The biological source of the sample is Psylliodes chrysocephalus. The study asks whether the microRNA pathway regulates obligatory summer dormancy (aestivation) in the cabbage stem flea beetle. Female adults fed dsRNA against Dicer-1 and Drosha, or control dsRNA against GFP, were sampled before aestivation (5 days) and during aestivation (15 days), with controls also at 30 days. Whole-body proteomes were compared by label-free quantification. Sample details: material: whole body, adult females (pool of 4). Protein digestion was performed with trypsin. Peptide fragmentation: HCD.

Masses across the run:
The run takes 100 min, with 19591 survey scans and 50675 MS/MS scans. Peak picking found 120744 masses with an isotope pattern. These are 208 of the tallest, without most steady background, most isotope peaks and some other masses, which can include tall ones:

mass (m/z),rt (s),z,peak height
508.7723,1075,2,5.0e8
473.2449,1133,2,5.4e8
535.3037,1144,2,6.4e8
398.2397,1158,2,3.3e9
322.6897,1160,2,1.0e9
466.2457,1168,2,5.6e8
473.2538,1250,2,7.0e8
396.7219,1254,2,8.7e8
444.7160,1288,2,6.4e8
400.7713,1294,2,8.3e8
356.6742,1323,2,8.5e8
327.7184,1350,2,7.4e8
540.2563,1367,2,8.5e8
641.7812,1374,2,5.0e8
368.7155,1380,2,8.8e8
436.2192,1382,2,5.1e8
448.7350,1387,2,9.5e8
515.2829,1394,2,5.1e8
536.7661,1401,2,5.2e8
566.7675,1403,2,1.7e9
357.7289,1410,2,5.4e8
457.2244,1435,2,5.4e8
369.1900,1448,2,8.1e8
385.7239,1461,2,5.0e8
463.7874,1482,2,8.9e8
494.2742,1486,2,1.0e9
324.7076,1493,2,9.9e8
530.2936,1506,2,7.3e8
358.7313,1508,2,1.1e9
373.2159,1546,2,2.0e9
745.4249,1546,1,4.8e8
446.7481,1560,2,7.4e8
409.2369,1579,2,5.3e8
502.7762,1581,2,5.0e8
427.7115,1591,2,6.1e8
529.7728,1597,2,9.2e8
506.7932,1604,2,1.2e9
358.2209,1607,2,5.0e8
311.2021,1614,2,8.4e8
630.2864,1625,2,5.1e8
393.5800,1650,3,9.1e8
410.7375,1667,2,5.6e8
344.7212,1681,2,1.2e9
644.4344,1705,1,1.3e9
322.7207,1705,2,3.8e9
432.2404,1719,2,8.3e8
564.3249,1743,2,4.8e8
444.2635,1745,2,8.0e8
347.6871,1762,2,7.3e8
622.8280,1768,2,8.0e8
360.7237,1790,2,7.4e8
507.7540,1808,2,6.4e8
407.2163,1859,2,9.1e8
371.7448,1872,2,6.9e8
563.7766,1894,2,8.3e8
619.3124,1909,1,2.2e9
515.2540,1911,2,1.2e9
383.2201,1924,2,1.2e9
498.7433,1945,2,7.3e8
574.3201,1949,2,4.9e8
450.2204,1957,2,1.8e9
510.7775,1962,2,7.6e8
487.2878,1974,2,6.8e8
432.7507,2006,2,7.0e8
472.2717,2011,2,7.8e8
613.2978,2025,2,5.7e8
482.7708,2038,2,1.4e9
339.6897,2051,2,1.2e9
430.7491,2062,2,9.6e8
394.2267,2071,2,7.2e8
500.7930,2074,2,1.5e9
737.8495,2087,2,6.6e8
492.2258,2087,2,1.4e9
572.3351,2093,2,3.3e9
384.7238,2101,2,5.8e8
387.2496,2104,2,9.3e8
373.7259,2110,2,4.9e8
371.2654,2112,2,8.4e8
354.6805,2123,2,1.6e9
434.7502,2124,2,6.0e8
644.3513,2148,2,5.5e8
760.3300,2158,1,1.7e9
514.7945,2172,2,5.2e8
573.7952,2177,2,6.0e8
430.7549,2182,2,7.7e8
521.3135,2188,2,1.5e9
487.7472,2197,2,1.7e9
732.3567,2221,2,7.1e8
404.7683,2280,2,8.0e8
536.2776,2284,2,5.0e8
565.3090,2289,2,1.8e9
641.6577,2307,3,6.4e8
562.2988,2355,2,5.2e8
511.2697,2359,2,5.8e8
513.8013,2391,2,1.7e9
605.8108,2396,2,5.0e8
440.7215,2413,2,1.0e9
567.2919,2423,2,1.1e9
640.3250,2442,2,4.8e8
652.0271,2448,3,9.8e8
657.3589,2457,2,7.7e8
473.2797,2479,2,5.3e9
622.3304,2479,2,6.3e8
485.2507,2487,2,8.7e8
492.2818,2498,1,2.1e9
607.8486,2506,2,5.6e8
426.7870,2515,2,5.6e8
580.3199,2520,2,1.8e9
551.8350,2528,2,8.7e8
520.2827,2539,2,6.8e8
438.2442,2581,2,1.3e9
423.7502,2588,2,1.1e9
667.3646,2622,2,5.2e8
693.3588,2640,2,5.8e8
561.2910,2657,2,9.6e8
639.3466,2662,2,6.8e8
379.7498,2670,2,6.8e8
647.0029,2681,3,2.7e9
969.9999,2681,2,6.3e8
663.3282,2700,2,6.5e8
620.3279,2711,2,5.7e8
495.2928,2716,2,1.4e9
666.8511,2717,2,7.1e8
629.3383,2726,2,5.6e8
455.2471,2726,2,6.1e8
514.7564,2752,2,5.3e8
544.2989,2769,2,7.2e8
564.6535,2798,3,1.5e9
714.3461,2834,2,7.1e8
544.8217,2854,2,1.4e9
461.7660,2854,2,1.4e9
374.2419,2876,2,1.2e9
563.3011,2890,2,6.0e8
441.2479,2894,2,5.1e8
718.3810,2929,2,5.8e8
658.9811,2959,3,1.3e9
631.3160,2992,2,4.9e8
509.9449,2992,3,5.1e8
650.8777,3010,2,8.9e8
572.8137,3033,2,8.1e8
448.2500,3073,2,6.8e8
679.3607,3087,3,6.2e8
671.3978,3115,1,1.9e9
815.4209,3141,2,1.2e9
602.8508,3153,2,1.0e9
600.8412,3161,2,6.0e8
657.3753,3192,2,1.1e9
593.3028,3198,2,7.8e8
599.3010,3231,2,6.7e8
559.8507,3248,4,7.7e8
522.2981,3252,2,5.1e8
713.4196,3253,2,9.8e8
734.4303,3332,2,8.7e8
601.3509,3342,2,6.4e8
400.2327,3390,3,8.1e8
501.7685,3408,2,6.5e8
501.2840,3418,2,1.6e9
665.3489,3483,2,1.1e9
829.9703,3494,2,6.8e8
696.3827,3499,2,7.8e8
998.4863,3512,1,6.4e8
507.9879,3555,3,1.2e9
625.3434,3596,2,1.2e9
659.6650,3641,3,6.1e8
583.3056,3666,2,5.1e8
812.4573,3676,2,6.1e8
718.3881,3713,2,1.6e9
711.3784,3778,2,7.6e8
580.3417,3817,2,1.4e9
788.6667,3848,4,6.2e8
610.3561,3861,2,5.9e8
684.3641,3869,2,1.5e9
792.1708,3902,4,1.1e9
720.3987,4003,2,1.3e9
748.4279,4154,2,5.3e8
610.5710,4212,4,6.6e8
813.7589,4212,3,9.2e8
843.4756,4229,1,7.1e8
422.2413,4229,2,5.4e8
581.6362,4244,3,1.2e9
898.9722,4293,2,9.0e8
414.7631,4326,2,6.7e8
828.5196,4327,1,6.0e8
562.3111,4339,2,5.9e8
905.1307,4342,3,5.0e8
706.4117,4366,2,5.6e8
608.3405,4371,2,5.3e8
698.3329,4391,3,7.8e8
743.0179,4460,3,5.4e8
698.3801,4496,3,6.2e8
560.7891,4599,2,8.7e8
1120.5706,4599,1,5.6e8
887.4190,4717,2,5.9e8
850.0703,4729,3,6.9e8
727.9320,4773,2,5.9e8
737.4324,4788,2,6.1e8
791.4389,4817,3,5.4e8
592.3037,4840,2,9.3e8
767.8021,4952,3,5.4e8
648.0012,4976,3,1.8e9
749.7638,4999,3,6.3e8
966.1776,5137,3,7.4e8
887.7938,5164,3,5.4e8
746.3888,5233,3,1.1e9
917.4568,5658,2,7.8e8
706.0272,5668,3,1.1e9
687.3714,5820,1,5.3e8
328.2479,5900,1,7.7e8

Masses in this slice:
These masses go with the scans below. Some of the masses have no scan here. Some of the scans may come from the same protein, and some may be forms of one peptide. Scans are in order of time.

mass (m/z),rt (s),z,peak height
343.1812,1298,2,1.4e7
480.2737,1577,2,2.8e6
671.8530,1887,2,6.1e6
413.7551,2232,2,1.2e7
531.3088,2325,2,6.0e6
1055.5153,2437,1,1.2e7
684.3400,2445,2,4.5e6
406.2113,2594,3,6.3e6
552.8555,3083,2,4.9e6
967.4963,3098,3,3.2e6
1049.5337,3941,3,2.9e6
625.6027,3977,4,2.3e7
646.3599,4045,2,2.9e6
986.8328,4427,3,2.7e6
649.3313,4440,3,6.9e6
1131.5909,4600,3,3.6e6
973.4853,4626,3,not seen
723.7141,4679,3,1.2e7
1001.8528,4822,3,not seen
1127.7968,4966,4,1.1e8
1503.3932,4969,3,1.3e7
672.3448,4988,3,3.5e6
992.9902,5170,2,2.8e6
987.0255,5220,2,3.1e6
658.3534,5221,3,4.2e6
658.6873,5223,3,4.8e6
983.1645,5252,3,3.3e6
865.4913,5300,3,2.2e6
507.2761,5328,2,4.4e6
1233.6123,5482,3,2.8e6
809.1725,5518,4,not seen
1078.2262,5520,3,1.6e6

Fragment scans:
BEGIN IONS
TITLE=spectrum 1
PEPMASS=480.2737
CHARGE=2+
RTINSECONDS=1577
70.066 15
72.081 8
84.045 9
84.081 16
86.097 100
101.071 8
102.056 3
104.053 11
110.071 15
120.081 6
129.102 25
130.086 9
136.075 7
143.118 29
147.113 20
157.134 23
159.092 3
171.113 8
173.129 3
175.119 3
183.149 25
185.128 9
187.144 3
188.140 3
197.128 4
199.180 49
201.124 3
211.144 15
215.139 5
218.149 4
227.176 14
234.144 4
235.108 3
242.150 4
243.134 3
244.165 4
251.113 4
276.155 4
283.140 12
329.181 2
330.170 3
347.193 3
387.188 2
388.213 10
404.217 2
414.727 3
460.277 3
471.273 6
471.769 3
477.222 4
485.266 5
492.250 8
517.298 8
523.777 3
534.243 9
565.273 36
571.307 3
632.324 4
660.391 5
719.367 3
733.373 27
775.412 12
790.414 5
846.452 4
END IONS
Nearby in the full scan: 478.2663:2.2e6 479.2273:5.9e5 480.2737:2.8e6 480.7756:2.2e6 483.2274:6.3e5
Hits:
* LLTDLQEK: secure, 99%
Protein: KASH domain-containing protein (PSYICH_LOCUS12718, A0A9P0D983)
What each peak is: 147.11: y1, 276.16: y2, 404.22: y3, 517.30: y4, 632.32: y5, 733.37: y6, 846.45: y7, 227.18: b2, 129.10: y1-18, 130.09: y1-17, 387.19: y3-17, 414.73: y7-18^2+, 199.18: a2, 471.27: precursor-18^2+, 84.05: imm. E-18, 84.08: imm. K-17, 86.10: imm. L/I, 101.07: imm. Q, 102.06: imm. E

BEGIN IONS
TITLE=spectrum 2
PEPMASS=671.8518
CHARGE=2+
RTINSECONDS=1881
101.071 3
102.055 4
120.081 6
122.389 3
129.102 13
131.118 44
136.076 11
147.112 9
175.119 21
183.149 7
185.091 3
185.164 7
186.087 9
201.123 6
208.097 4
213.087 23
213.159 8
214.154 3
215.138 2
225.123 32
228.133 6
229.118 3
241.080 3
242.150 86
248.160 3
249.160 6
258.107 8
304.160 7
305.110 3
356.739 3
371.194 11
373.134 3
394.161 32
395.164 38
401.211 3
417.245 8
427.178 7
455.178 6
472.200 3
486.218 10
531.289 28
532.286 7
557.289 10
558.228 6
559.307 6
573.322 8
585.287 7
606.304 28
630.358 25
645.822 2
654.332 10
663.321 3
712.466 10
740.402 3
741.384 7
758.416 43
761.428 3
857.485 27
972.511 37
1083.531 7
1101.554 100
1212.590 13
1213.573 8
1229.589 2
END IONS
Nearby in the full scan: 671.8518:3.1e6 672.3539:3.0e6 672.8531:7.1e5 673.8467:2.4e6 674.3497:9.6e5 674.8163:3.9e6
Hits:
* LQEDVQVNLER: secure, 99%
Protein: KASH domain-containing protein (PSYICH_LOCUS12718, A0A9P0D983)
What each peak is: 175.12: y1, 304.16: y2, 417.25: y3, 531.29: y4, 630.36: y5, 758.42: y6, 857.49: y7, 972.51: y8, 1101.55: y9, 242.15: b2, 371.19: b3, 486.22: b4, 585.29: b5, 740.40: y6-18, 741.38: y6-17, 1212.59: y10-17, 606.30: y10-18^2+, 225.12: b2-17, 214.15: a2, 557.29: a5, 228.13: internal-VQ, 258.11: internal-QE, 373.13: internal-QED, 472.20: internal-QEDV, 101.07: imm. Q, 102.06: imm. E

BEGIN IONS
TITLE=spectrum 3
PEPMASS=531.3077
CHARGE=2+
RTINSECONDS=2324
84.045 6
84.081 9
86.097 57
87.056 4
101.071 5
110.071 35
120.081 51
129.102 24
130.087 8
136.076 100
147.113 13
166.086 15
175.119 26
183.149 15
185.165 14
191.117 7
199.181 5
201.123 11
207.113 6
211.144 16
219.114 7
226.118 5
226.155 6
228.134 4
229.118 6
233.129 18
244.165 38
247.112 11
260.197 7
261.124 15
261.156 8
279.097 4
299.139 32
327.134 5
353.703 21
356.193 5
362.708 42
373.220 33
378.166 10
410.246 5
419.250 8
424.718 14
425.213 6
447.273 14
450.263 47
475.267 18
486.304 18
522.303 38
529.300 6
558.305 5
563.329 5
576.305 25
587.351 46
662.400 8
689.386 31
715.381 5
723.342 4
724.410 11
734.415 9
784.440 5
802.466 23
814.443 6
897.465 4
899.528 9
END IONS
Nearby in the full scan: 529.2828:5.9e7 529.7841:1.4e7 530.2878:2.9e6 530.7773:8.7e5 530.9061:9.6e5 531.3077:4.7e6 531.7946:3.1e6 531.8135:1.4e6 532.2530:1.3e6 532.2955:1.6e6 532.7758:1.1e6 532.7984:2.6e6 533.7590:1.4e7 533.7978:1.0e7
Hits:
* [-17.0265]-QLLHTLPTR: probable, 90%
Protein: KASH domain-containing protein (PSYICH_LOCUS12718, A0A9P0D983)
What each peak is: 175.12: y1, 373.22: y3, 486.30: y4, 587.35: y5, 724.41: y6, 362.71: y6^2+, 419.25: y7^2+, 475.27: b4, 356.19: y3-17, 353.70: y6-18^2+, 410.25: y7-18^2+, 207.11: b2-18, 558.31: b5-18, 84.05: a1, 447.27: a4, 522.30: precursor-18^2+, 183.15: internal-LP-28, 211.14: internal-LP, 86.10: imm. L/I, 101.07: imm. Q, 110.07: imm. H

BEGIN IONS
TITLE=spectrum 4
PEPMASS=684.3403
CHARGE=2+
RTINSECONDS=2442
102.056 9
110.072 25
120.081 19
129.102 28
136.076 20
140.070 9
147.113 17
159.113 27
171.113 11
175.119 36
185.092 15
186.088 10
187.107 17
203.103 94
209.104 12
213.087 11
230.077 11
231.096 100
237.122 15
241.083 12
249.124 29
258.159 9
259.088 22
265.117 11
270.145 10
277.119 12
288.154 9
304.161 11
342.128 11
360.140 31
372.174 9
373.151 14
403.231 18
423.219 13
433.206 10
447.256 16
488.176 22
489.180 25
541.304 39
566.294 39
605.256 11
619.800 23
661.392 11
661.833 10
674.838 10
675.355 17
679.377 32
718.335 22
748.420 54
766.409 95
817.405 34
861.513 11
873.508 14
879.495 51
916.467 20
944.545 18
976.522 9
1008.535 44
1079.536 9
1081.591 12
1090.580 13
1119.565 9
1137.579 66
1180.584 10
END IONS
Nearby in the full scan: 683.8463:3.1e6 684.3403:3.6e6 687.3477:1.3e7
Hits:
* TEEELSLYVER: secure, 99%
Protein: KASH domain-containing protein (PSYICH_LOCUS12718, A0A9P0D983)
What each peak is: 175.12: y1, 304.16: y2, 403.23: y3, 566.29: y4, 679.38: y5, 766.41: y6, 879.50: y7, 1008.54: y8, 1137.58: y9, 231.10: b2, 360.14: b3, 489.18: b4, 1119.57: y9-18, 213.09: b2-18, 342.13: b3-18, 203.10: a2, 372.17: internal-EEL, 102.06: imm. E, 136.08: imm. Y

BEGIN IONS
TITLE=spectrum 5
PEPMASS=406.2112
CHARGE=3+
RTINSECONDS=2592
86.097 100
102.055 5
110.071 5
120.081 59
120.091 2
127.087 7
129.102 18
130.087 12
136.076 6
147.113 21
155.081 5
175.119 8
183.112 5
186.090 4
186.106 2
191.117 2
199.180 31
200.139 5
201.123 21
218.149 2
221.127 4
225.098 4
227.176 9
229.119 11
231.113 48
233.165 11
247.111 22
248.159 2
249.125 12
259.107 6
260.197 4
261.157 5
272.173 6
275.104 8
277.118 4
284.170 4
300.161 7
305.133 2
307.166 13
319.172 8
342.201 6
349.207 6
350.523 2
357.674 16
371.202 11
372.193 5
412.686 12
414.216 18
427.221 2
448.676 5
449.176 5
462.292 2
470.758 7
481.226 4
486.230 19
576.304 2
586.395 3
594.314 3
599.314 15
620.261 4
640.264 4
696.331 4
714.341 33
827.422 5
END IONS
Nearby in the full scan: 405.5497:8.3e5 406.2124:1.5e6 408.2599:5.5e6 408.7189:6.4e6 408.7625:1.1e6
Hits:
* EFLLDLDSHK: secure, 99%
Protein: KASH domain-containing protein (PSYICH_LOCUS12718, A0A9P0D983)
What each peak is: 147.11: y1, 284.17: y2, 371.20: y3, 186.11: y3^2+, 486.23: y4, 599.31: y5, 300.16: y5^2+, 714.34: y6, 357.67: y6^2+, 827.42: y7, 414.22: y7^2+, 470.76: y8^2+, 277.12: b2, 129.10: y1-18, 130.09: y1-17, 696.33: y6-18, 259.11: b2-18, 372.19: b3-18, 102.06: a1, 249.13: a2, 199.18: internal-LL-28, 201.12: internal-LD-28, 225.10: internal-SH, 227.18: internal-LL, 229.12: internal-LD, 233.17: internal-FL-28, 261.16: internal-FL, 342.20: internal-LLD, 86.10: imm. L/I, 110.07: imm. H, 120.08: imm. F

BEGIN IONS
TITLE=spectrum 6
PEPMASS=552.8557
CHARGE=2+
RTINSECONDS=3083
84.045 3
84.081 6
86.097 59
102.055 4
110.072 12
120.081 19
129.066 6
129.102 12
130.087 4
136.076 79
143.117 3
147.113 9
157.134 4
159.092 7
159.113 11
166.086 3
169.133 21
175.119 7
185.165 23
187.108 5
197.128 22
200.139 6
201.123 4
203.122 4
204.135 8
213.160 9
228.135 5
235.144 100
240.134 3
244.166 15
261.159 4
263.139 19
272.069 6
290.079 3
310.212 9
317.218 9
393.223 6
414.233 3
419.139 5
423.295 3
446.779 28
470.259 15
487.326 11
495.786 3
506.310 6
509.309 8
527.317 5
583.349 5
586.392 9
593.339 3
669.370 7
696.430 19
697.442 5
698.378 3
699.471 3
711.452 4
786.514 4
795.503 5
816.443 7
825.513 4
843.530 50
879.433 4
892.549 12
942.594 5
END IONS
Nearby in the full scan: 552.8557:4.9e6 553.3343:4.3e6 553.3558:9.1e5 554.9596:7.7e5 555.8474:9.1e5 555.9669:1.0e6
Hits:
* IVPVLLPEPK: secure, 99%
Protein: KASH domain-containing protein (PSYICH_LOCUS12718, A0A9P0D983)
What each peak is: 147.11: y1, 244.17: y2, 470.26: y4, 583.35: y5, 696.43: y6, 795.50: y7, 892.55: y8, 446.78: y8^2+, 213.16: b2, 310.21: b3, 129.10: y1-18, 130.09: y1-17, 843.53: b8-18, 185.17: a2, 423.30: internal-PVLL, 84.05: imm. E-18, 84.08: imm. K-17, 86.10: imm. L/I, 102.06: imm. E

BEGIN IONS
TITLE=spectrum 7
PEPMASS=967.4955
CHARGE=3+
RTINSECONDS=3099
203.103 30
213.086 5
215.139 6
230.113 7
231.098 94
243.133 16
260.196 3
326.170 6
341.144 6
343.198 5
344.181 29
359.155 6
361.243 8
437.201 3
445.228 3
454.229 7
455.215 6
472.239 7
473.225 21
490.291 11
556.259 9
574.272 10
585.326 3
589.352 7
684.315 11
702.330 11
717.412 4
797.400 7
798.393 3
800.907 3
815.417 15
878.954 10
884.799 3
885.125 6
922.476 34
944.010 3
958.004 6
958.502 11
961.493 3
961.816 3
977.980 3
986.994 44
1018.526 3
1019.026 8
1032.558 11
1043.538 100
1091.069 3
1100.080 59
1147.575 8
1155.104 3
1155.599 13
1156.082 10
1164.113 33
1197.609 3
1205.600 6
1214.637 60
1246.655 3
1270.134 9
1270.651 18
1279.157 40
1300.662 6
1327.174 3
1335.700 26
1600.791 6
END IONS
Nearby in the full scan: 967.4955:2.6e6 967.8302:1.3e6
Hits:
* TEIETQIIESRPQEVDESVQVETLK: secure, 99%
Protein: KASH domain-containing protein (PSYICH_LOCUS12718, A0A9P0D983)
What each peak is: 260.20: y2, 361.24: y3, 490.29: y4, 589.35: y5, 717.41: y6, 1032.56: y9, 1147.58: y10, 1246.66: y11, 1600.79: y14, 800.91: y14^2+, 878.95: y15^2+, 922.48: y16^2+, 986.99: y17^2+, 1043.54: y18^2+, 1100.08: y19^2+, 1164.11: y20^2+, 1214.64: y21^2+, 1279.16: y22^2+, 1335.70: y23^2+, 231.10: b2, 344.18: b3, 473.23: b4, 574.27: b5, 702.33: b6, 815.42: b7, 1300.66: b11, 977.98: y17-18^2+, 1091.07: y19-18^2+, 1155.10: y20-18^2+, 1155.60: y20-17^2+, 1270.13: y22-18^2+, 1270.65: y22-17^2+, 1327.17: y23-17^2+, 213.09: b2-18, 326.17: b3-18, 455.22: b4-18, 556.26: b5-18, 684.32: b6-18, 797.40: b7-18, 798.39: b7-17, 1197.61: b21-17^2+, 203.10: a2, 445.23: a4, 961.49: precursor-18^3+, 961.82: precursor-17^3+, 215.14: internal-TL, 230.11: internal-TQ, 243.13: internal-EI, 341.14: internal-ETQ-18, 343.20: internal-TQI, 359.16: internal-ETQ, 454.23: internal-PQEV, 472.24: internal-IETQ

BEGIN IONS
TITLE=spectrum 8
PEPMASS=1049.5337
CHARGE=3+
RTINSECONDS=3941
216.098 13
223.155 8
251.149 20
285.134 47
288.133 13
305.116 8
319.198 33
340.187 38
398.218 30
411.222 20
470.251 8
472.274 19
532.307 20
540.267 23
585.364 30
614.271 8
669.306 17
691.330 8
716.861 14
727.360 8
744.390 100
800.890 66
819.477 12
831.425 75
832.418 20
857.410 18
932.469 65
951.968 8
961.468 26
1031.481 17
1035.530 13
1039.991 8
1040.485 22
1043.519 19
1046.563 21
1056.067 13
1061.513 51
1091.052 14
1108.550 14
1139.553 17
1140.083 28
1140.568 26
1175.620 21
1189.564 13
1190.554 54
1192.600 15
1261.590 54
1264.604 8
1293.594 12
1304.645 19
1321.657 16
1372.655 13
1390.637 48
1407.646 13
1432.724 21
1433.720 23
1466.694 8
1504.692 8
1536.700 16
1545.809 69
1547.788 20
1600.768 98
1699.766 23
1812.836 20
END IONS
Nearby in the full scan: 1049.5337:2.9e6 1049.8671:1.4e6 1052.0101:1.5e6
Hits:
* TKEIISFNIEEQLPIEAEETSPDNVTAK selected as M+1: secure, 99%
Protein: KASH domain-containing protein (PSYICH_LOCUS12718, A0A9P0D983)
What each peak is: 319.20: y3, 532.31: y5, 744.39: y7, 831.43: y8, 932.47: y9, 1061.51: y10, 1190.55: y11, 1261.59: y12, 1390.64: y13, 1600.77: y15, 800.89: y15^2+, 472.27: b4, 585.36: b5, 819.48: b7, 1175.62: b10, 1432.72: b12, 716.86: b12^2+, 1545.81: b13, 727.36: y7-17, 1192.60: b21-18^2+, 1043.52: precursor-17^3+, 340.19: internal-PIE, 411.22: internal-PIEA, 540.27: internal-PIEAE, 669.31: internal-PIEAEE, 1433.72: b12 isotope

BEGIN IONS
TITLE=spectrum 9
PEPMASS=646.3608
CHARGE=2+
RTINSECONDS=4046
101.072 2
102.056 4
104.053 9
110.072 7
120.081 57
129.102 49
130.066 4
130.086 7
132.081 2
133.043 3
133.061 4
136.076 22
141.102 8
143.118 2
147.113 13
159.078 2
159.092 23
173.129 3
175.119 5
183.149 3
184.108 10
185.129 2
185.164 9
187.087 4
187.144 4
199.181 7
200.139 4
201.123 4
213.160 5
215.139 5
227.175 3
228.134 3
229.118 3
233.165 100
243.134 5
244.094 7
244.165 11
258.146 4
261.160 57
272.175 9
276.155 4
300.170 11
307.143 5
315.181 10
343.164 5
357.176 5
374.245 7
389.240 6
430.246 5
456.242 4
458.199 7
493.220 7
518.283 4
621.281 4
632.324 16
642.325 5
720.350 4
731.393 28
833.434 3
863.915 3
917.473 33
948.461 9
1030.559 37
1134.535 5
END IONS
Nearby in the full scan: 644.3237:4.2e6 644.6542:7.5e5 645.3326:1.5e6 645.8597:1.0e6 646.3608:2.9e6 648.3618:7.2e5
Hits:
* FILWVNELEK selected as M+1: secure, 99%
Protein: KASH domain-containing protein (PSYICH_LOCUS12718, A0A9P0D983)
What each peak is: 147.11: y1, 276.16: y2, 389.24: y3, 518.28: y4, 632.32: y5, 731.39: y6, 917.47: y7, 1030.56: y8, 261.16: b2, 374.25: b3, 129.10: y1-18, 130.09: y1-17, 258.15: y2-18, 233.17: a2, 199.18: internal-IL-28, 215.14: internal-EL-28, 227.18: internal-IL, 243.13: internal-EL, 244.09: internal-NE, 272.18: internal-LW-28, 300.17: internal-LW, 343.16: internal-VNE, 357.18: internal-NEL, 456.24: internal-VNEL, 102.06: imm. E, 120.08: imm. F, 159.09: imm. W

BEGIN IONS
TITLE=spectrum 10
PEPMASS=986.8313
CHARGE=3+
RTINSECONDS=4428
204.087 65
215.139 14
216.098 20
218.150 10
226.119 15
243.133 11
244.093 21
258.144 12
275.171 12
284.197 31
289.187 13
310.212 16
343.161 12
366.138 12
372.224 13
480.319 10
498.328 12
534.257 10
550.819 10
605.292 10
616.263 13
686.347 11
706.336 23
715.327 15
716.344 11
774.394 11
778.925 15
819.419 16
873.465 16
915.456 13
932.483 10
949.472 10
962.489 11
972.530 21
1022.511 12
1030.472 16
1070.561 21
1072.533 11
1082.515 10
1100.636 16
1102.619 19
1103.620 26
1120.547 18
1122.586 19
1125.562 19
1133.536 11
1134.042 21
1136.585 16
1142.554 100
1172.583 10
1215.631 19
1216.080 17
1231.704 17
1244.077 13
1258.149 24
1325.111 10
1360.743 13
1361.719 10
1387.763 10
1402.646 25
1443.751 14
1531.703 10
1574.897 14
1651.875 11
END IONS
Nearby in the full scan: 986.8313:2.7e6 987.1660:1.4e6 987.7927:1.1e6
Hits:
* NTLEEVMPEYVTYTSVISTIDAKPQK selected as M+2: probable, 90%
Protein: KASH domain-containing protein (PSYICH_LOCUS12718, A0A9P0D983)
What each peak is: 275.17: y2, 372.22: y3, 1100.64: y10, 550.82: y10^2+, 1651.88: y15, 1070.56: y19^2+, 216.10: b2, 258.14: y2-17

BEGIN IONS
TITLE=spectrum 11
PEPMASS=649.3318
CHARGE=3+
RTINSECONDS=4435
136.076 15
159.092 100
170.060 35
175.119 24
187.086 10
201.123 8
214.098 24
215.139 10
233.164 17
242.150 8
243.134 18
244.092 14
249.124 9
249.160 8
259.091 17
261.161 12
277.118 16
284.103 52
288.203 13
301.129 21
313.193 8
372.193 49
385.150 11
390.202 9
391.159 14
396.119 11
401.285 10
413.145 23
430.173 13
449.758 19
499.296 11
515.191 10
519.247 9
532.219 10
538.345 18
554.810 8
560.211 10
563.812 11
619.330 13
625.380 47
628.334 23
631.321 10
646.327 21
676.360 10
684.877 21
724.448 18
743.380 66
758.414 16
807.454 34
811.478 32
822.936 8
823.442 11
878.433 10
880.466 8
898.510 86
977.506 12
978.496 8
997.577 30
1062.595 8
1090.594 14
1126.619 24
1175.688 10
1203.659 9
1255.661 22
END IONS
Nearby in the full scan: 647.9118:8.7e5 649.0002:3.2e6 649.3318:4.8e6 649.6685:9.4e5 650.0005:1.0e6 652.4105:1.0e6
Hits:
* WNEFLEEVSSVSHLIR selected as M+1: secure, 99%
Protein: KASH domain-containing protein (PSYICH_LOCUS12718, A0A9P0D983)
What each peak is: 175.12: y1, 288.20: y2, 401.29: y3, 538.35: y4, 625.38: y5, 313.19: y5^2+, 724.45: y6, 811.48: y7, 898.51: y8, 449.76: y8^2+, 997.58: y9, 499.30: y9^2+, 1126.62: y10, 563.81: y10^2+, 1255.66: y11, 628.33: y11^2+, 684.88: y12^2+, 758.41: y13^2+, 822.94: y14^2+, 301.13: b2, 430.17: b3, 261.16: y4-17^2+, 554.81: y10-18^2+, 619.33: y11-18^2+, 676.36: y12-17^2+, 284.10: b2-17, 413.15: b3-17, 560.21: b4-17, 215.14: internal-LE-28, 243.13: internal-LE, 244.09: internal-NE, 249.12: internal-EF-28, 259.09: internal-EE, 277.12: internal-EF, 372.19: internal-EFL-18, 390.20: internal-EFL, 391.16: internal-NEF, 519.25: internal-EFLE, 159.09: imm. W, 823.44: y14^2+ isotope

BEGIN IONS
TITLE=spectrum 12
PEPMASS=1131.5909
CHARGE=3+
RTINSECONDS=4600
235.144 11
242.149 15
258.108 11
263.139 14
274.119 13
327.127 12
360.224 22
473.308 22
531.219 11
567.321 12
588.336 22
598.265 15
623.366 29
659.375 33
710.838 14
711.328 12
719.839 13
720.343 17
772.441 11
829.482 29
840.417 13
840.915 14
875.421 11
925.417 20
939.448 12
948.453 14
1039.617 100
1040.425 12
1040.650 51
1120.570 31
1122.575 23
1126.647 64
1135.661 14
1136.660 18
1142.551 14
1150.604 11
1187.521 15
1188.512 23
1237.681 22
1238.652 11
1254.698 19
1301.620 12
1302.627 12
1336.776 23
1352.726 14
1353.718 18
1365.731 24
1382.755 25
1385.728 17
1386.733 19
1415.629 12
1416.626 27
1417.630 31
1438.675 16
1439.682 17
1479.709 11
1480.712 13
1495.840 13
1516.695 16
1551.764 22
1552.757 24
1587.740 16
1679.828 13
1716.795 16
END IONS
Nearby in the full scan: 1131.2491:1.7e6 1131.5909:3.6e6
Hits:
* SWQEPQHFPTSLIQSEIQQSPLGLADINVK selected as M+2: secure, 99%
Protein: KASH domain-containing protein (PSYICH_LOCUS12718, A0A9P0D983)
What each peak is: 360.22: y3, 473.31: y4, 588.34: y5, 659.38: y6, 772.44: y7, 829.48: y8, 1039.62: y10, 1126.65: y11, 1254.70: y12, 1382.76: y13, 1495.84: y14, 274.12: b2, 531.22: b4, 1438.68: b12, 719.84: b12^2+, 1551.76: b13, 1679.83: b14, 840.42: b14^2+, 948.45: b16^2+, 1237.68: y12-17, 1365.73: y13-17, 710.84: b12-18^2+, 711.33: b12-17^2+, 875.42: b15-17^2+, 939.45: b16-18^2+, 1301.62: b23-17^2+, 242.15: internal-IQ, 258.11: internal-QE, 720.34: b12^2+ isotope, 840.92: b14^2+ isotope, 1439.68: b12 isotope, 1552.76: b13 isotope

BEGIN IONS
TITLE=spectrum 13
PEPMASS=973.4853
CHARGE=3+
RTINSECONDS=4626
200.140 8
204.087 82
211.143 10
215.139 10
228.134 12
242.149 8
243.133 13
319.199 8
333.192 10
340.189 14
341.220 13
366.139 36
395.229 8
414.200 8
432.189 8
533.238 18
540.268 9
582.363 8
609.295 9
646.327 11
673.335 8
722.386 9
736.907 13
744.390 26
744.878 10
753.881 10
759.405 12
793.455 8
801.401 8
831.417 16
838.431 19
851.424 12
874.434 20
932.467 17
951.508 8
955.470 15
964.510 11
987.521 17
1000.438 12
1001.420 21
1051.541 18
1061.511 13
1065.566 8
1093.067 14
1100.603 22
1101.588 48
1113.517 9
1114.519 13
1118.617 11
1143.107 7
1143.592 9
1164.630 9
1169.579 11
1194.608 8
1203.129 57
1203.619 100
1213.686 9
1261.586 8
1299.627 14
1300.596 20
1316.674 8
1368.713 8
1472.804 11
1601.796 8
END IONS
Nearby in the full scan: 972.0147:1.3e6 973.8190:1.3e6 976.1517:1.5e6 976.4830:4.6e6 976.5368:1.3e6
Hits:
* EIISFNIEEQLPIEAEETSPDNVTAK selected as M+2: probable, 85%
Protein: KASH domain-containing protein (PSYICH_LOCUS12718, A0A9P0D983)
What each peak is: 319.20: y3, 744.39: y7, 831.42: y8, 932.47: y9, 1061.51: y10, 1261.59: y12, 243.13: b2, 1316.67: b11, 200.14: y2-18, 1299.63: b11-17, 215.14: a2

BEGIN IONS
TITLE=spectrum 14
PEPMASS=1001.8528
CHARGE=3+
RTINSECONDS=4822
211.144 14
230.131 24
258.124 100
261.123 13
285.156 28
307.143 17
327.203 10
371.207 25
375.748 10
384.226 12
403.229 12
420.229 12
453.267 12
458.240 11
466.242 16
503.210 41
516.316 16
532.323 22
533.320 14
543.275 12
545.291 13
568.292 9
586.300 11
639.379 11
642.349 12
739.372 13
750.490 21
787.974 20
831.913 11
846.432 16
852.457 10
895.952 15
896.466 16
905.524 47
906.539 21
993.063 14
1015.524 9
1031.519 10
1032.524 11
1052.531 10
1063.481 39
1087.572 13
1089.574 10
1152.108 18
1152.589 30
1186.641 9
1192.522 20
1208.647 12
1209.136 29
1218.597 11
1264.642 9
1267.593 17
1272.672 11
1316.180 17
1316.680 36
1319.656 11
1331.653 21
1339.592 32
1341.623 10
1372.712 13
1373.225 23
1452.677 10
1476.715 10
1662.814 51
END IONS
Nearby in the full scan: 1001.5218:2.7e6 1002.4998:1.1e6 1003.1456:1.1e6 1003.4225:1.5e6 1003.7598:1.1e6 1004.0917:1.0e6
Hits:
* AWLSQIEAQLAKPLIFEGC[+57.0215]SQDIIDR selected as M+2: secure, 98%
Protein: KASH domain-containing protein (PSYICH_LOCUS12718, A0A9P0D983)
What each peak is: 403.23: y3, 516.32: y4, 846.43: y7, 1063.48: y9, 1192.52: y10, 1339.59: y11, 1452.68: y12, 1662.81: y14, 831.91: y14^2+, 895.95: y15^2+, 1087.57: y19^2+, 1152.11: y20^2+, 1208.65: y21^2+, 1272.67: y22^2+, 1316.18: y23^2+, 1372.71: y24^2+, 258.12: b2, 371.21: b3, 458.24: b4, 586.30: b5, 905.52: b16^2+, 568.29: b5-18, 230.13: a2, 211.14: internal-PL, 384.23: internal-AQLA, 1316.68: y23^2+ isotope, 1373.23: y24^2+ isotope

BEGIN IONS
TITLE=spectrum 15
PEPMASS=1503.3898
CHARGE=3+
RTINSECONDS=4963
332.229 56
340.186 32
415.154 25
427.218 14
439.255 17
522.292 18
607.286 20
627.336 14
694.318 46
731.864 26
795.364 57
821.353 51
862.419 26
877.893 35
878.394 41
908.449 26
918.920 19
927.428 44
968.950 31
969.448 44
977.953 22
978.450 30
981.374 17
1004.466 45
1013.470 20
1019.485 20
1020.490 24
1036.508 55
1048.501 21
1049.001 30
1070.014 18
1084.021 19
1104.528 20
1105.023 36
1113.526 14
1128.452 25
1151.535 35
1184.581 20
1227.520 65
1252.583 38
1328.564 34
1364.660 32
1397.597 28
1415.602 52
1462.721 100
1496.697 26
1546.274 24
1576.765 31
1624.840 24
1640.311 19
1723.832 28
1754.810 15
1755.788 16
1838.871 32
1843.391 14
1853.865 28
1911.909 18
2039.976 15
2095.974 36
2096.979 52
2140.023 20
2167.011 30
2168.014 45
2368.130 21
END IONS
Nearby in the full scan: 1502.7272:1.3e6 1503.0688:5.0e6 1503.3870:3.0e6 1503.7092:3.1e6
Hits:
* NDANPATHC[+57.0215]FVTSPELVTALSIAGSLDFNPLTDQLTSC[+57.0215]DGKK selected as M+3: probable, 90%
What each peak is: 332.23: y3, 607.29: y5, 694.32: y6, 795.36: y7, 908.45: y8, 1036.51: y9, 1151.54: y10, 1252.58: y11, 1462.72: y13, 731.86: y13^2+, 1576.77: y14, 1723.83: y15, 862.42: y15^2+, 1838.87: y16, 1048.50: y19^2+, 1084.02: y20^2+, 415.15: b4, 821.35: b8, 1128.45: b10, 1227.52: b11, 1328.56: b12, 1415.60: b13, 877.89: b16^2+, 927.43: b17^2+, 977.95: b18^2+, 1013.47: b19^2+, 1070.01: b20^2+, 1113.53: b21^2+, 1019.49: y9-17, 1397.60: b13-18, 918.92: b17-17^2+, 968.95: b18-18^2+, 1004.47: b19-18^2+, 1104.53: b21-18^2+, 1105.02: b21-17^2+, 340.19: internal-PEL, 427.22: internal-SPEL, 439.26: internal-PELV, 878.39: b16^2+ isotope, 969.45: b18-18^2+ isotope, 978.45: b18^2+ isotope, 1020.49: y9-17 isotope, 1049.00: y19^2+ isotope

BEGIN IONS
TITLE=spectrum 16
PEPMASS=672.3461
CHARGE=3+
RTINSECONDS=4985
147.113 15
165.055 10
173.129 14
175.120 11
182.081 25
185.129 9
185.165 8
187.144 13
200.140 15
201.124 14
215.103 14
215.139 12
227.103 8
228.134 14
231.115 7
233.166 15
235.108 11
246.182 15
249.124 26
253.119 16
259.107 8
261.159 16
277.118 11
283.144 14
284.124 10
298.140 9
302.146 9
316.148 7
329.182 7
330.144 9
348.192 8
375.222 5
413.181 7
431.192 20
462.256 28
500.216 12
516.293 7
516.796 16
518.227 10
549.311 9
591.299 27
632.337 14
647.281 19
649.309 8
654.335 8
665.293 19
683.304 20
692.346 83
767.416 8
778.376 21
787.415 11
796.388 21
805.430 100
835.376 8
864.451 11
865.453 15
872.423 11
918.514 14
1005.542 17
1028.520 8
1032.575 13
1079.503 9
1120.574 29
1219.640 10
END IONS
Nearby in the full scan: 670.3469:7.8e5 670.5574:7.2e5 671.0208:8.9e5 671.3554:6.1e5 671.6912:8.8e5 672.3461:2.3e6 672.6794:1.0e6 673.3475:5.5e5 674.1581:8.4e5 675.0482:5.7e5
Hits:
* EFATSFIVDSILTESEVK: secure, 99%
Protein: KASH domain-containing protein (PSYICH_LOCUS12718, A0A9P0D983)
What each peak is: 147.11: y1, 246.18: y2, 375.22: y3, 462.26: y4, 591.30: y5, 692.35: y6, 805.43: y7, 918.51: y8, 1005.54: y9, 1120.57: y10, 1219.64: y11, 277.12: b2, 683.30: b6, 796.39: b7, 787.42: y7-18, 259.11: b2-18, 330.14: b3-18, 431.19: b4-18, 518.23: b5-18, 665.29: b6-18, 778.38: b7-18, 1079.50: b10-18, 249.12: a2, 173.13: internal-SI-28, 187.14: internal-LT-28, 201.12: internal-SI, 215.10: internal-VD, 215.14: internal-LT, 233.17: internal-FI-28, 235.11: internal-SF, 261.16: internal-FI, 298.14: internal-DSI-18, 316.15: internal-DSI, 348.19: internal-SFI

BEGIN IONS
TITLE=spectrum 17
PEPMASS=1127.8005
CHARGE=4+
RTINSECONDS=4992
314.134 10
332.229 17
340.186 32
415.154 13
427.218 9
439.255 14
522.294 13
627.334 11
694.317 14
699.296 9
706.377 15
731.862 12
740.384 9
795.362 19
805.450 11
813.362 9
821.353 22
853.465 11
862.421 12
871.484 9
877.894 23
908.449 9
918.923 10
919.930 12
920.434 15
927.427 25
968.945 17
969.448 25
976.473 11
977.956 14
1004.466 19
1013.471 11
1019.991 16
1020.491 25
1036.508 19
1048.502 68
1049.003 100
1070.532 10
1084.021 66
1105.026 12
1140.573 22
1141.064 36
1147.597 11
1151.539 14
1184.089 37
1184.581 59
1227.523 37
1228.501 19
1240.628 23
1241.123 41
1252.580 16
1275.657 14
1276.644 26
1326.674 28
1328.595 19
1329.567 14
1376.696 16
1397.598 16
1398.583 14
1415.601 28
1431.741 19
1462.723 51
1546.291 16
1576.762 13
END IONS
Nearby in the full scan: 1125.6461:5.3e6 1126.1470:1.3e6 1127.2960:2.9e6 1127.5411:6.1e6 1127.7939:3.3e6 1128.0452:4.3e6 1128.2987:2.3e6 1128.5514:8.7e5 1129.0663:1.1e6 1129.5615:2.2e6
Hits:
* NDANPATHC[+57.0215]FVTSPELVTALSIAGSLDFNPLTDQLTSC[+57.0215]DGKK selected as M+3: probable, 90%
What each peak is: 332.23: y3, 694.32: y6, 795.36: y7, 908.45: y8, 1036.51: y9, 1151.54: y10, 1252.58: y11, 1462.72: y13, 731.86: y13^2+, 1576.76: y14, 862.42: y15^2+, 919.93: y16^2+, 976.47: y17^2+, 1019.99: y18^2+, 1048.50: y19^2+, 1084.02: y20^2+, 1140.57: y21^2+, 1184.09: y22^2+, 1240.63: y23^2+, 1326.67: y25^2+, 415.15: b4, 821.35: b8, 1227.52: b11, 1415.60: b13, 877.89: b16^2+, 927.43: b17^2+, 977.96: b18^2+, 1013.47: b19^2+, 1397.60: b13-18, 1398.58: b13-17, 699.30: b13-18^2+, 918.92: b17-17^2+, 968.95: b18-18^2+, 969.45: b18-17^2+, 1004.47: b19-18^2+, 1105.03: b21-17^2+, 314.13: internal-SPE, 340.19: internal-PEL, 427.22: internal-SPEL, 439.26: internal-PELV, 920.43: y16^2+ isotope, 1020.49: y18^2+ isotope, 1049.00: y19^2+ isotope, 1184.58: y22^2+ isotope, 1241.12: y23^2+ isotope

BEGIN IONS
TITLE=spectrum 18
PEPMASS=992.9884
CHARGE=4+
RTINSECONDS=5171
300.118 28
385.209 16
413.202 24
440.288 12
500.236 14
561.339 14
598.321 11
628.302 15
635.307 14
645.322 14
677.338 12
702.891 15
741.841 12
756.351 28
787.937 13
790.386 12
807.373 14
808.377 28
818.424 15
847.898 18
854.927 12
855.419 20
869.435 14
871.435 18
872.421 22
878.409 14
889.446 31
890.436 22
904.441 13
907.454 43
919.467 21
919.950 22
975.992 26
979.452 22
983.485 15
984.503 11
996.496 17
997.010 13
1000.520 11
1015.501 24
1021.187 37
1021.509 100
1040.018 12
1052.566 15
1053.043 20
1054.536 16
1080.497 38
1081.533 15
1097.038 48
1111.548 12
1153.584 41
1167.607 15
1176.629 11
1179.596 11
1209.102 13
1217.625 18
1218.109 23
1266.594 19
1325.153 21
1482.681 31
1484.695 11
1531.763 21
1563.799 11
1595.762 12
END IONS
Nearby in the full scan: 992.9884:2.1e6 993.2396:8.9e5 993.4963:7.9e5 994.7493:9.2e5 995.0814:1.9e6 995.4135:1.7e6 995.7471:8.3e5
Hits:
* YTTSQNLVPSDISQQLNQLELLSESVTTAMEEKDR selected as M+1: uncertain, 50%
* YTTSQNLVPSDISQQ[+0.9840]LNQLELLSESVTTAMEEKDR: outside chance, 20%
* YTTSQNLVPSDISQ[+0.9840]QLNQLELLSESVTTAMEEKDR: outside chance, 10%
Protein: KASH domain-containing protein (PSYICH_LOCUS12718, A0A9P0D983)
What each peak is for the first candidate: 807.37: y6, 878.41: y7, 979.45: y8, 1080.50: y9, 1266.59: y11, 1482.68: y13, 741.84: y13^2+, 1595.76: y14, 854.93: y15^2+, 975.99: y17^2+, 1040.02: y18^2+, 1097.04: y19^2+, 1153.58: y20^2+, 1217.63: y21^2+, 1325.15: y23^2+, 1021.19: y27^3+, 808.38: b7, 907.45: b8, 1209.10: y21-17^2+, 790.39: b7-18, 889.45: b8-18, 890.44: b8-17, 300.12: internal-PSD, 413.20: internal-PSDI, 500.24: internal-PSDIS

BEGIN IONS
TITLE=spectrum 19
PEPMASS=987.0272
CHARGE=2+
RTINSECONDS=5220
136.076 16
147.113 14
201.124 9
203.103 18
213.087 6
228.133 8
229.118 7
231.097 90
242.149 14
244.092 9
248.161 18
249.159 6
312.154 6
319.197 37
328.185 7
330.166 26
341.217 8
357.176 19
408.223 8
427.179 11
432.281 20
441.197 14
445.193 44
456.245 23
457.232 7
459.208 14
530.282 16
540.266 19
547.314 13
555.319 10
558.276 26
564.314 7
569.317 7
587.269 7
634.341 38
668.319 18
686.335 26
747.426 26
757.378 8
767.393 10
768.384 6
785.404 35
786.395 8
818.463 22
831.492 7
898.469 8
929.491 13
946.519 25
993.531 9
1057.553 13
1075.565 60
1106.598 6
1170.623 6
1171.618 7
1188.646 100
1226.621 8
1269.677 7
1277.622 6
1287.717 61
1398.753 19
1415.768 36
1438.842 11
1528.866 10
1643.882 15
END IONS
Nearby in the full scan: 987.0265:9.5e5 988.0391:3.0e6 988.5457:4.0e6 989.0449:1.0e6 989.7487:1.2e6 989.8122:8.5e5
Hits:
* TEVDLQVIEQALSDIATK: secure, 99%
Protein: KASH domain-containing protein (PSYICH_LOCUS12718, A0A9P0D983)
What each peak is: 147.11: y1, 248.16: y2, 319.20: y3, 432.28: y4, 547.31: y5, 634.34: y6, 747.43: y7, 818.46: y8, 946.52: y9, 1075.57: y10, 1188.65: y11, 1287.72: y12, 1415.77: y13, 1528.87: y14, 1643.88: y15, 231.10: b2, 330.17: b3, 445.19: b4, 558.28: b5, 686.34: b6, 785.40: b7, 1226.62: b11, 530.28: y5-17, 929.49: y9-17, 1057.55: y10-18, 1171.62: y11-17, 1398.75: y13-17, 213.09: b2-18, 312.15: b3-18, 427.18: b4-18, 540.27: b5-18, 668.32: b6-18, 767.39: b7-18, 768.38: b7-17, 203.10: a2, 201.12: internal-LS, 228.13: internal-QV, 229.12: internal-EV, 242.15: internal-LQ, 328.19: internal-VDL, 341.22: internal-LQV, 357.18: internal-DLQ, 456.25: internal-VDLQ, 457.23: internal-EVDL

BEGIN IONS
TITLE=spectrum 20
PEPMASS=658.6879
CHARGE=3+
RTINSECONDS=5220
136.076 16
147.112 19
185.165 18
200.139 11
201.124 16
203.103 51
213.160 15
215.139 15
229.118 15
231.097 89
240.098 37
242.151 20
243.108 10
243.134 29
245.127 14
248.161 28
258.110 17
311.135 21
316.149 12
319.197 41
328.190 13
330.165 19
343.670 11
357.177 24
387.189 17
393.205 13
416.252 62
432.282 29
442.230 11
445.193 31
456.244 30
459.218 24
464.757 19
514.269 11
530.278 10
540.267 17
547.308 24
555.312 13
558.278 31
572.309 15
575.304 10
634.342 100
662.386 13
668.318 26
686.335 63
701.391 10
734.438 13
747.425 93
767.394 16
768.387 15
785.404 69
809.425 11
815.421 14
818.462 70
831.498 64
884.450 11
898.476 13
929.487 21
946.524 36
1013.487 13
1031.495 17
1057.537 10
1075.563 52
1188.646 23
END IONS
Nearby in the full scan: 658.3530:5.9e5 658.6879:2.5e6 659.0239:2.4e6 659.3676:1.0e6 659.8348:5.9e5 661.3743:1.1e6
Hits:
* TEVDLQVIEQALSDIATK selected as M+1: secure, 99%
Protein: KASH domain-containing protein (PSYICH_LOCUS12718, A0A9P0D983)
What each peak is: 147.11: y1, 248.16: y2, 319.20: y3, 432.28: y4, 547.31: y5, 634.34: y6, 747.43: y7, 818.46: y8, 946.52: y9, 1075.56: y10, 1188.65: y11, 231.10: b2, 330.17: b3, 445.19: b4, 558.28: b5, 686.34: b6, 785.40: b7, 530.28: y5-17, 929.49: y9-17, 464.76: y9-18^2+, 540.27: b5-18, 767.39: b7-18, 203.10: a2, 185.17: internal-VI-28, 201.12: internal-LS, 213.16: internal-VI, 215.14: internal-IE-28, 229.12: internal-EV, 240.10: internal-EQ-18, 242.15: internal-LQ, 243.13: internal-IE, 258.11: internal-EQ, 316.15: internal-LSD, 357.18: internal-DLQ, 387.19: internal-ALSD, 442.23: internal-IEQA, 456.24: internal-VDLQ

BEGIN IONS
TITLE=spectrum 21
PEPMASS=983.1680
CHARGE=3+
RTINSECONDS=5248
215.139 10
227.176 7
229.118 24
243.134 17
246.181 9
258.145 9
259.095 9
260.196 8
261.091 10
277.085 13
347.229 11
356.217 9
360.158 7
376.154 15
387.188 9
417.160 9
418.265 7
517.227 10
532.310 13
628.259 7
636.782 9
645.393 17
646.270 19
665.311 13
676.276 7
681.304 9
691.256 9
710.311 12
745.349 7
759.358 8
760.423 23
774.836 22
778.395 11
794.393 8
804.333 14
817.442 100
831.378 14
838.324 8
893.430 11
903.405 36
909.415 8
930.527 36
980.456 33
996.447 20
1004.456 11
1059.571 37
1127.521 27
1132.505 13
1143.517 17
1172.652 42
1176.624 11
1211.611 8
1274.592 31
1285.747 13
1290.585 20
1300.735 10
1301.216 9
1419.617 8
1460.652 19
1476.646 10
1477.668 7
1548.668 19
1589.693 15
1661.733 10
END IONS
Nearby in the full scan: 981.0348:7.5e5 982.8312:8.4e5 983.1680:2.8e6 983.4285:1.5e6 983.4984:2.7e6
Hits:
* SGIESDSQVTQSAEELIIELGDLNATVK selected as M+1: secure, 99%
Protein: KASH domain-containing protein (PSYICH_LOCUS12718, A0A9P0D983)
What each peak is: 246.18: y2, 347.23: y3, 418.27: y4, 532.31: y5, 645.39: y6, 760.42: y7, 817.44: y8, 930.53: y9, 1059.57: y10, 1172.65: y11, 1285.75: y12, 258.15: b3, 387.19: b4, 676.28: b7, 804.33: b8, 903.41: b9, 1004.46: b10, 1132.51: b11, 1290.59: b13, 1419.62: b14, 1548.67: b15, 1661.73: b16, 215.14: internal-IE-28, 227.18: internal-LI, 229.12: internal-DL, 243.13: internal-IE, 259.10: internal-EE, 356.22: internal-ELI, 417.16: internal-SAEE

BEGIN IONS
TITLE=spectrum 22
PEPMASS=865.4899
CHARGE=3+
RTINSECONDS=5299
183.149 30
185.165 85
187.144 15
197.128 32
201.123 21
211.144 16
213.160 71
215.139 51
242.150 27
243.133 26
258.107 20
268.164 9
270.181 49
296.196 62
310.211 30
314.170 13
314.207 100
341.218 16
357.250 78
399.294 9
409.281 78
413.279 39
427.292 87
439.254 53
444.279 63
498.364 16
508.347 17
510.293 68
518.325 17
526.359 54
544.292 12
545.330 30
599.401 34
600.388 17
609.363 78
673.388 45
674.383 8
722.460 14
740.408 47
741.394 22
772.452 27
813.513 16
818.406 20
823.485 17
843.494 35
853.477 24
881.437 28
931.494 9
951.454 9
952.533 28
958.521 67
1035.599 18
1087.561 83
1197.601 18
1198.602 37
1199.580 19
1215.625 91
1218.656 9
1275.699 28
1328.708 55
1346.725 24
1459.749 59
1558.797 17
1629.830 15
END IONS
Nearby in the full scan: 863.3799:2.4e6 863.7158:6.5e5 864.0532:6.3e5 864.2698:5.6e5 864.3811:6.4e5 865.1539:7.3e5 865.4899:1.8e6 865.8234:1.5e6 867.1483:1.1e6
Hits:
* IVTLVPVLEAVMIQEDAVQTSPIK selected as M+1: secure, 99%
Protein: KASH domain-containing protein (PSYICH_LOCUS12718, A0A9P0D983)
What each peak is: 357.25: y3, 444.28: y4, 545.33: y5, 673.39: y6, 772.45: y7, 843.49: y8, 958.52: y9, 1087.56: y10, 1215.63: y11, 1328.71: y12, 1459.75: y13, 213.16: b2, 314.21: b3, 427.29: b4, 526.36: b5, 1197.60: y11-18, 1198.60: y11-17, 296.20: b3-18, 409.28: b4-18, 508.35: b5-18, 185.17: a2, 399.29: a4, 498.36: a5, 183.15: internal-PI-28, 187.14: internal-TL-28, 197.13: internal-VP, 201.12: internal-VT, 211.14: internal-PI, 215.14: internal-TL, 242.15: internal-IQ, 243.13: internal-LE, 258.11: internal-QE, 310.21: internal-LVP, 314.17: internal-LEA, 413.28: internal-VTLV, 439.25: internal-PVLE, 510.29: internal-PVLEA, 609.36: internal-PVLEAV

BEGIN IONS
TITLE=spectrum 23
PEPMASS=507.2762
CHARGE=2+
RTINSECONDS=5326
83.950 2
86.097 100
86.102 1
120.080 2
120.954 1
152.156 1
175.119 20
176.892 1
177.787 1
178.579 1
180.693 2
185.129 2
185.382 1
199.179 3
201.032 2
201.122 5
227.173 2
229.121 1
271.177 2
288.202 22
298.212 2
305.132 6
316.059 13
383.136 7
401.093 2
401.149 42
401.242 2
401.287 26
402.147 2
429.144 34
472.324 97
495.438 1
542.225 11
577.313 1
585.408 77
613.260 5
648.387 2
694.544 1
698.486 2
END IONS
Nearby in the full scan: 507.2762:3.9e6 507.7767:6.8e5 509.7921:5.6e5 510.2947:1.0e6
Hits:
* C[+39.9949]GDILALLR: favoured, 75%
Protein: KASH domain-containing protein (PSYICH_LOCUS12718, A0A9P0D983), if the peptide is right
What each peak is: 175.12: y1, 288.20: y2, 401.29: y3, 472.32: y4, 585.41: y5, 698.49: y6, 201.03: b2, 316.06: b3, 429.14: b4, 542.23: b5, 613.26: b6, 271.18: y2-17, 401.15: a4, 185.13: internal-LA, 199.18: internal-IL-28, 227.17: internal-IL, 298.21: internal-ILA, 86.10: imm. L/I

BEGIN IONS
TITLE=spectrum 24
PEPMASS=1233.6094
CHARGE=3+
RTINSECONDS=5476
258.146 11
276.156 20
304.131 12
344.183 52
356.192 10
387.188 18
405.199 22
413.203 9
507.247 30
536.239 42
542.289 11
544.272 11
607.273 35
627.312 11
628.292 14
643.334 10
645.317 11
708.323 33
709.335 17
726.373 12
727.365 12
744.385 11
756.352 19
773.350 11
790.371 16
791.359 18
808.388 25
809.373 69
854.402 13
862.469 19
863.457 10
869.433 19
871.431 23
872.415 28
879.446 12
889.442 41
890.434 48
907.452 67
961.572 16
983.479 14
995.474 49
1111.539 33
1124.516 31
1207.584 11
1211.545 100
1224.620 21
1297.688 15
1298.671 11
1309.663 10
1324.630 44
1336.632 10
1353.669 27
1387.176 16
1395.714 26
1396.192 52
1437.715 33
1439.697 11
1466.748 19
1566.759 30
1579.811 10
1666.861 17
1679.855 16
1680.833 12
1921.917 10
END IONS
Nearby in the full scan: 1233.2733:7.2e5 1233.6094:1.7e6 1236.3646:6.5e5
Hits:
* YTTSQNLVPSDISQQLN[+0.9840]QLELLSESVTTAMEEK selected as M+1: outside chance, 25%
* YTTSQNLVPSDISQQLNQLELLSESVTTAMEEK selected as M+2: outside chance, 20%
* YTTSQNLVPSDISQQ[+0.9840]LNQLELLSESVTTAMEEK selected as M+1: outside chance, 15%
* YTTSQNLVPSDISQ[+0.9840]QLNQLELLSESVTTAMEEK selected as M+1: outside chance, 15%
Deamidation and a 13C precursor both add about 1 Da.
Protein: KASH domain-containing protein (PSYICH_LOCUS12718, A0A9P0D983)
What each peak is for the first candidate: 276.16: y2, 405.20: y3, 536.24: y4, 607.27: y5, 708.32: y6, 809.37: y7, 995.47: y9, 1124.52: y10, 1211.55: y11, 1324.63: y12, 1437.72: y13, 1566.76: y14, 1679.86: y15, 1396.19: y25^2+, 808.39: b7, 907.45: b8, 258.15: y2-18, 387.19: y3-18, 1387.18: y25-18^2+, 790.37: b7-18, 791.36: b7-17, 889.44: b8-18, 890.43: b8-17, 304.13: internal-TAM, 356.19: internal-QNL, 413.20: internal-PSDI, 628.29: internal-PSDISQ

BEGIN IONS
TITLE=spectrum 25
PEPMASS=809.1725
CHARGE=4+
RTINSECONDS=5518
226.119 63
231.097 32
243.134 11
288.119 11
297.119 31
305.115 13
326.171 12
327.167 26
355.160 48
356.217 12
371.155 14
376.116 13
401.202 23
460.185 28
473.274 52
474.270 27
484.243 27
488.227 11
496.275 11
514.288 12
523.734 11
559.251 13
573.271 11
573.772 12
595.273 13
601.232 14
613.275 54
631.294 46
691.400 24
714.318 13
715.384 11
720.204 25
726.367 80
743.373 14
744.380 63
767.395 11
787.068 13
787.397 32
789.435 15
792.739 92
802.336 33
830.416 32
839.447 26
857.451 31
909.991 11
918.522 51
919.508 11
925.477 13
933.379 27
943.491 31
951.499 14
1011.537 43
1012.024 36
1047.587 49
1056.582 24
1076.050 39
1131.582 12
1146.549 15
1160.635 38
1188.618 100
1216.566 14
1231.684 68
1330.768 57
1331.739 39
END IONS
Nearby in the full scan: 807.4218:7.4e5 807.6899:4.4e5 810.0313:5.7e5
Hits:
* TEGTIEILPQEGFENMIVALENITSDLKK selected as M+1: probable, 90%
Protein: KASH domain-containing protein (PSYICH_LOCUS12718, A0A9P0D983)
What each peak is: 691.40: y6, 918.52: y8, 1047.59: y9, 1160.64: y10, 1231.68: y11, 1330.77: y12, 1011.54: y18^2+, 1076.05: y19^2+, 1188.62: y21^2+, 792.74: y21^3+, 231.10: b2, 288.12: b3, 631.29: b6, 744.38: b7, 857.45: b8, 1131.58: y20-17^2+, 371.16: b4-18, 484.24: b5-18, 613.28: b6-18, 726.37: b7-18, 839.45: b8-18, 226.12: internal-PQ, 243.13: internal-IE, 355.16: internal-PQE, 356.22: internal-IEI, 401.20: internal-EGTI, 559.25: internal-PQEGF

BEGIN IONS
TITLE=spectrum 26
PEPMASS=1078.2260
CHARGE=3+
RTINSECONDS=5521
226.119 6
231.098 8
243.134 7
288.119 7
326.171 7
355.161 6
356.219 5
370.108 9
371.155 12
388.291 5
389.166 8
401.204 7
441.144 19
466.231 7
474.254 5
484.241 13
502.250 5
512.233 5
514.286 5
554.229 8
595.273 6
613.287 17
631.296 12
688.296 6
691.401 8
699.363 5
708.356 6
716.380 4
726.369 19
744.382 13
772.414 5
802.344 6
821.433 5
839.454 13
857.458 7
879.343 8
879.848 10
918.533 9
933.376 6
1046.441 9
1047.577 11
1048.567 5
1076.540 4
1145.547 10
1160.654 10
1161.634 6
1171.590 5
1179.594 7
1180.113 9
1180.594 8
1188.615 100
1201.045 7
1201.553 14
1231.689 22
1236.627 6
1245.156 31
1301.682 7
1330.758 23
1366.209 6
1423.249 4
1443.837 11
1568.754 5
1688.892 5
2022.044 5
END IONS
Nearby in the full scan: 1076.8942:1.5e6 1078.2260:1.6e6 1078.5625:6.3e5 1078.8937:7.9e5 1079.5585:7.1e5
Hits:
* TEGTIEILPQEGFENMIVALENITSDLKK: secure, 99%
Protein: KASH domain-containing protein (PSYICH_LOCUS12718, A0A9P0D983)
What each peak is: 388.29: y3, 691.40: y6, 918.53: y8, 1047.58: y9, 1160.65: y10, 1231.69: y11, 1330.76: y12, 1443.84: y13, 1688.89: y15, 2022.04: y18, 1188.62: y21^2+, 1245.16: y22^2+, 1301.68: y23^2+, 1366.21: y24^2+, 231.10: b2, 288.12: b3, 389.17: b4, 502.25: b5, 631.30: b6, 744.38: b7, 857.46: b8, 1179.59: y21-18^2+, 1180.11: y21-17^2+, 1236.63: y22-17^2+, 371.16: b4-18, 484.24: b5-18, 613.29: b6-18, 726.37: b7-18, 839.45: b8-18, 474.25: a5, 716.38: a7, 226.12: internal-PQ, 243.13: internal-IE, 355.16: internal-PQE, 356.22: internal-IEI, 401.20: internal-EGTI, 688.30: internal-PQEGFE

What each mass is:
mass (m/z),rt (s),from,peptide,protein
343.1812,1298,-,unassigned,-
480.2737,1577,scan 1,LLTDLQEK,KASH domain-containing protein (A0A9P0D983)
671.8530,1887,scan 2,LQEDVQVNLER,KASH domain-containing protein (A0A9P0D983)
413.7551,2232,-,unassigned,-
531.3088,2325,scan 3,[-17.0265]-QLLHTLPTR,KASH domain-containing protein (A0A9P0D983)
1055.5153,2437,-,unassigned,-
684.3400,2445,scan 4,TEEELSLYVER,KASH domain-containing protein (A0A9P0D983)
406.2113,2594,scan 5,EFLLDLDSHK,KASH domain-containing protein (A0A9P0D983)
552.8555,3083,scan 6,IVPVLLPEPK,KASH domain-containing protein (A0A9P0D983)
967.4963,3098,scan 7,TEIETQIIESRPQEVDESVQVETLK,KASH domain-containing protein (A0A9P0D983)
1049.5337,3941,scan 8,TKEIISFNIEEQLPIEAEETSPDNVTAK selected as M+1,KASH domain-containing protein (A0A9P0D983)
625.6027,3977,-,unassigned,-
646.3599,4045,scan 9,FILWVNELEK selected as M+1,KASH domain-containing protein (A0A9P0D983)
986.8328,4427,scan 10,NTLEEVMPEYVTYTSVISTIDAKPQK selected as M+2,KASH domain-containing protein (A0A9P0D983)
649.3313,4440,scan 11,WNEFLEEVSSVSHLIR selected as M+1,KASH domain-containing protein (A0A9P0D983)
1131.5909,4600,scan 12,SWQEPQHFPTSLIQSEIQQSPLGLADINVK selected as M+2,KASH domain-containing protein (A0A9P0D983)
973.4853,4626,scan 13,EIISFNIEEQLPIEAEETSPDNVTAK selected as M+2,KASH domain-containing protein (A0A9P0D983)
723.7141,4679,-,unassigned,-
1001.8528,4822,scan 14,AWLSQIEAQLAKPLIFEGC[+57.0215]SQDIIDR selected as M+2,KASH domain-containing protein (A0A9P0D983)
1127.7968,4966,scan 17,NDANPATHC[+57.0215]FVTSPELVTALSIAGSLDFNPLTDQLTSC[+57.0215]DGKK selected as M+3,-
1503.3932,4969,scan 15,NDANPATHC[+57.0215]FVTSPELVTALSIAGSLDFNPLTDQLTSC[+57.0215]DGKK selected as M+3,-
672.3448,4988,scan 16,EFATSFIVDSILTESEVK,KASH domain-containing protein (A0A9P0D983)
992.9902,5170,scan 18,YTTSQNLVPSDISQQLNQLELLSESVTTAMEEKDR selected as M+1 (modification uncertain),KASH domain-containing protein (A0A9P0D983)
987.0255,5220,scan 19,TEVDLQVIEQALSDIATK,KASH domain-containing protein (A0A9P0D983)
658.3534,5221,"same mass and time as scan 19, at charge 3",TEVDLQVIEQALSDIATK,KASH domain-containing protein (A0A9P0D983)
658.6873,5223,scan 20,TEVDLQVIEQALSDIATK selected as M+1,KASH domain-containing protein (A0A9P0D983)
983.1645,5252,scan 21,SGIESDSQVTQSAEELIIELGDLNATVK selected as M+1,KASH domain-containing protein (A0A9P0D983)
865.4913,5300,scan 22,IVTLVPVLEAVMIQEDAVQTSPIK selected as M+1,KASH domain-containing protein (A0A9P0D983)
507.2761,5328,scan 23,C[+39.9949]GDILALLR (uncertain),"KASH domain-containing protein (A0A9P0D983), if the peptide is right"
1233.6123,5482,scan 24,YTTSQNLVPSDISQQLN[+0.9840]QLELLSESVTTAMEEK selected as M+1 (uncertain),KASH domain-containing protein (A0A9P0D983)
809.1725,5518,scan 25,TEGTIEILPQEGFENMIVALENITSDLKK selected as M+1,KASH domain-containing protein (A0A9P0D983)
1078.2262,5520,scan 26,TEGTIEILPQEGFENMIVALENITSDLKK,KASH domain-containing protein (A0A9P0D983)

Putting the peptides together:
- Scans 1, 2, 3, 4, 5, 6, 7, 8, 9, 10, 11, 12, 13, 14, 16, 18, 19, 20, 21, 22, 24, 25 and 26: 21 peptides of KASH domain-containing protein (PSYICH_LOCUS12718, A0A9P0D983). These scans cover residues 6068-6075, 6079-6096, 6149-6183, 6466-6493, 6618-6627, 11863-11888, 12697-12725, 13435-13462, 14259-14282, 14773-14790, 14942-14971, 15146-15161, 15436-15446, 15590-15600, 15718-15726, 16413-16422, 16530-16555, 16846-16870 and 17072-17081 of its 17371 residues. Scan 23 may belong here too.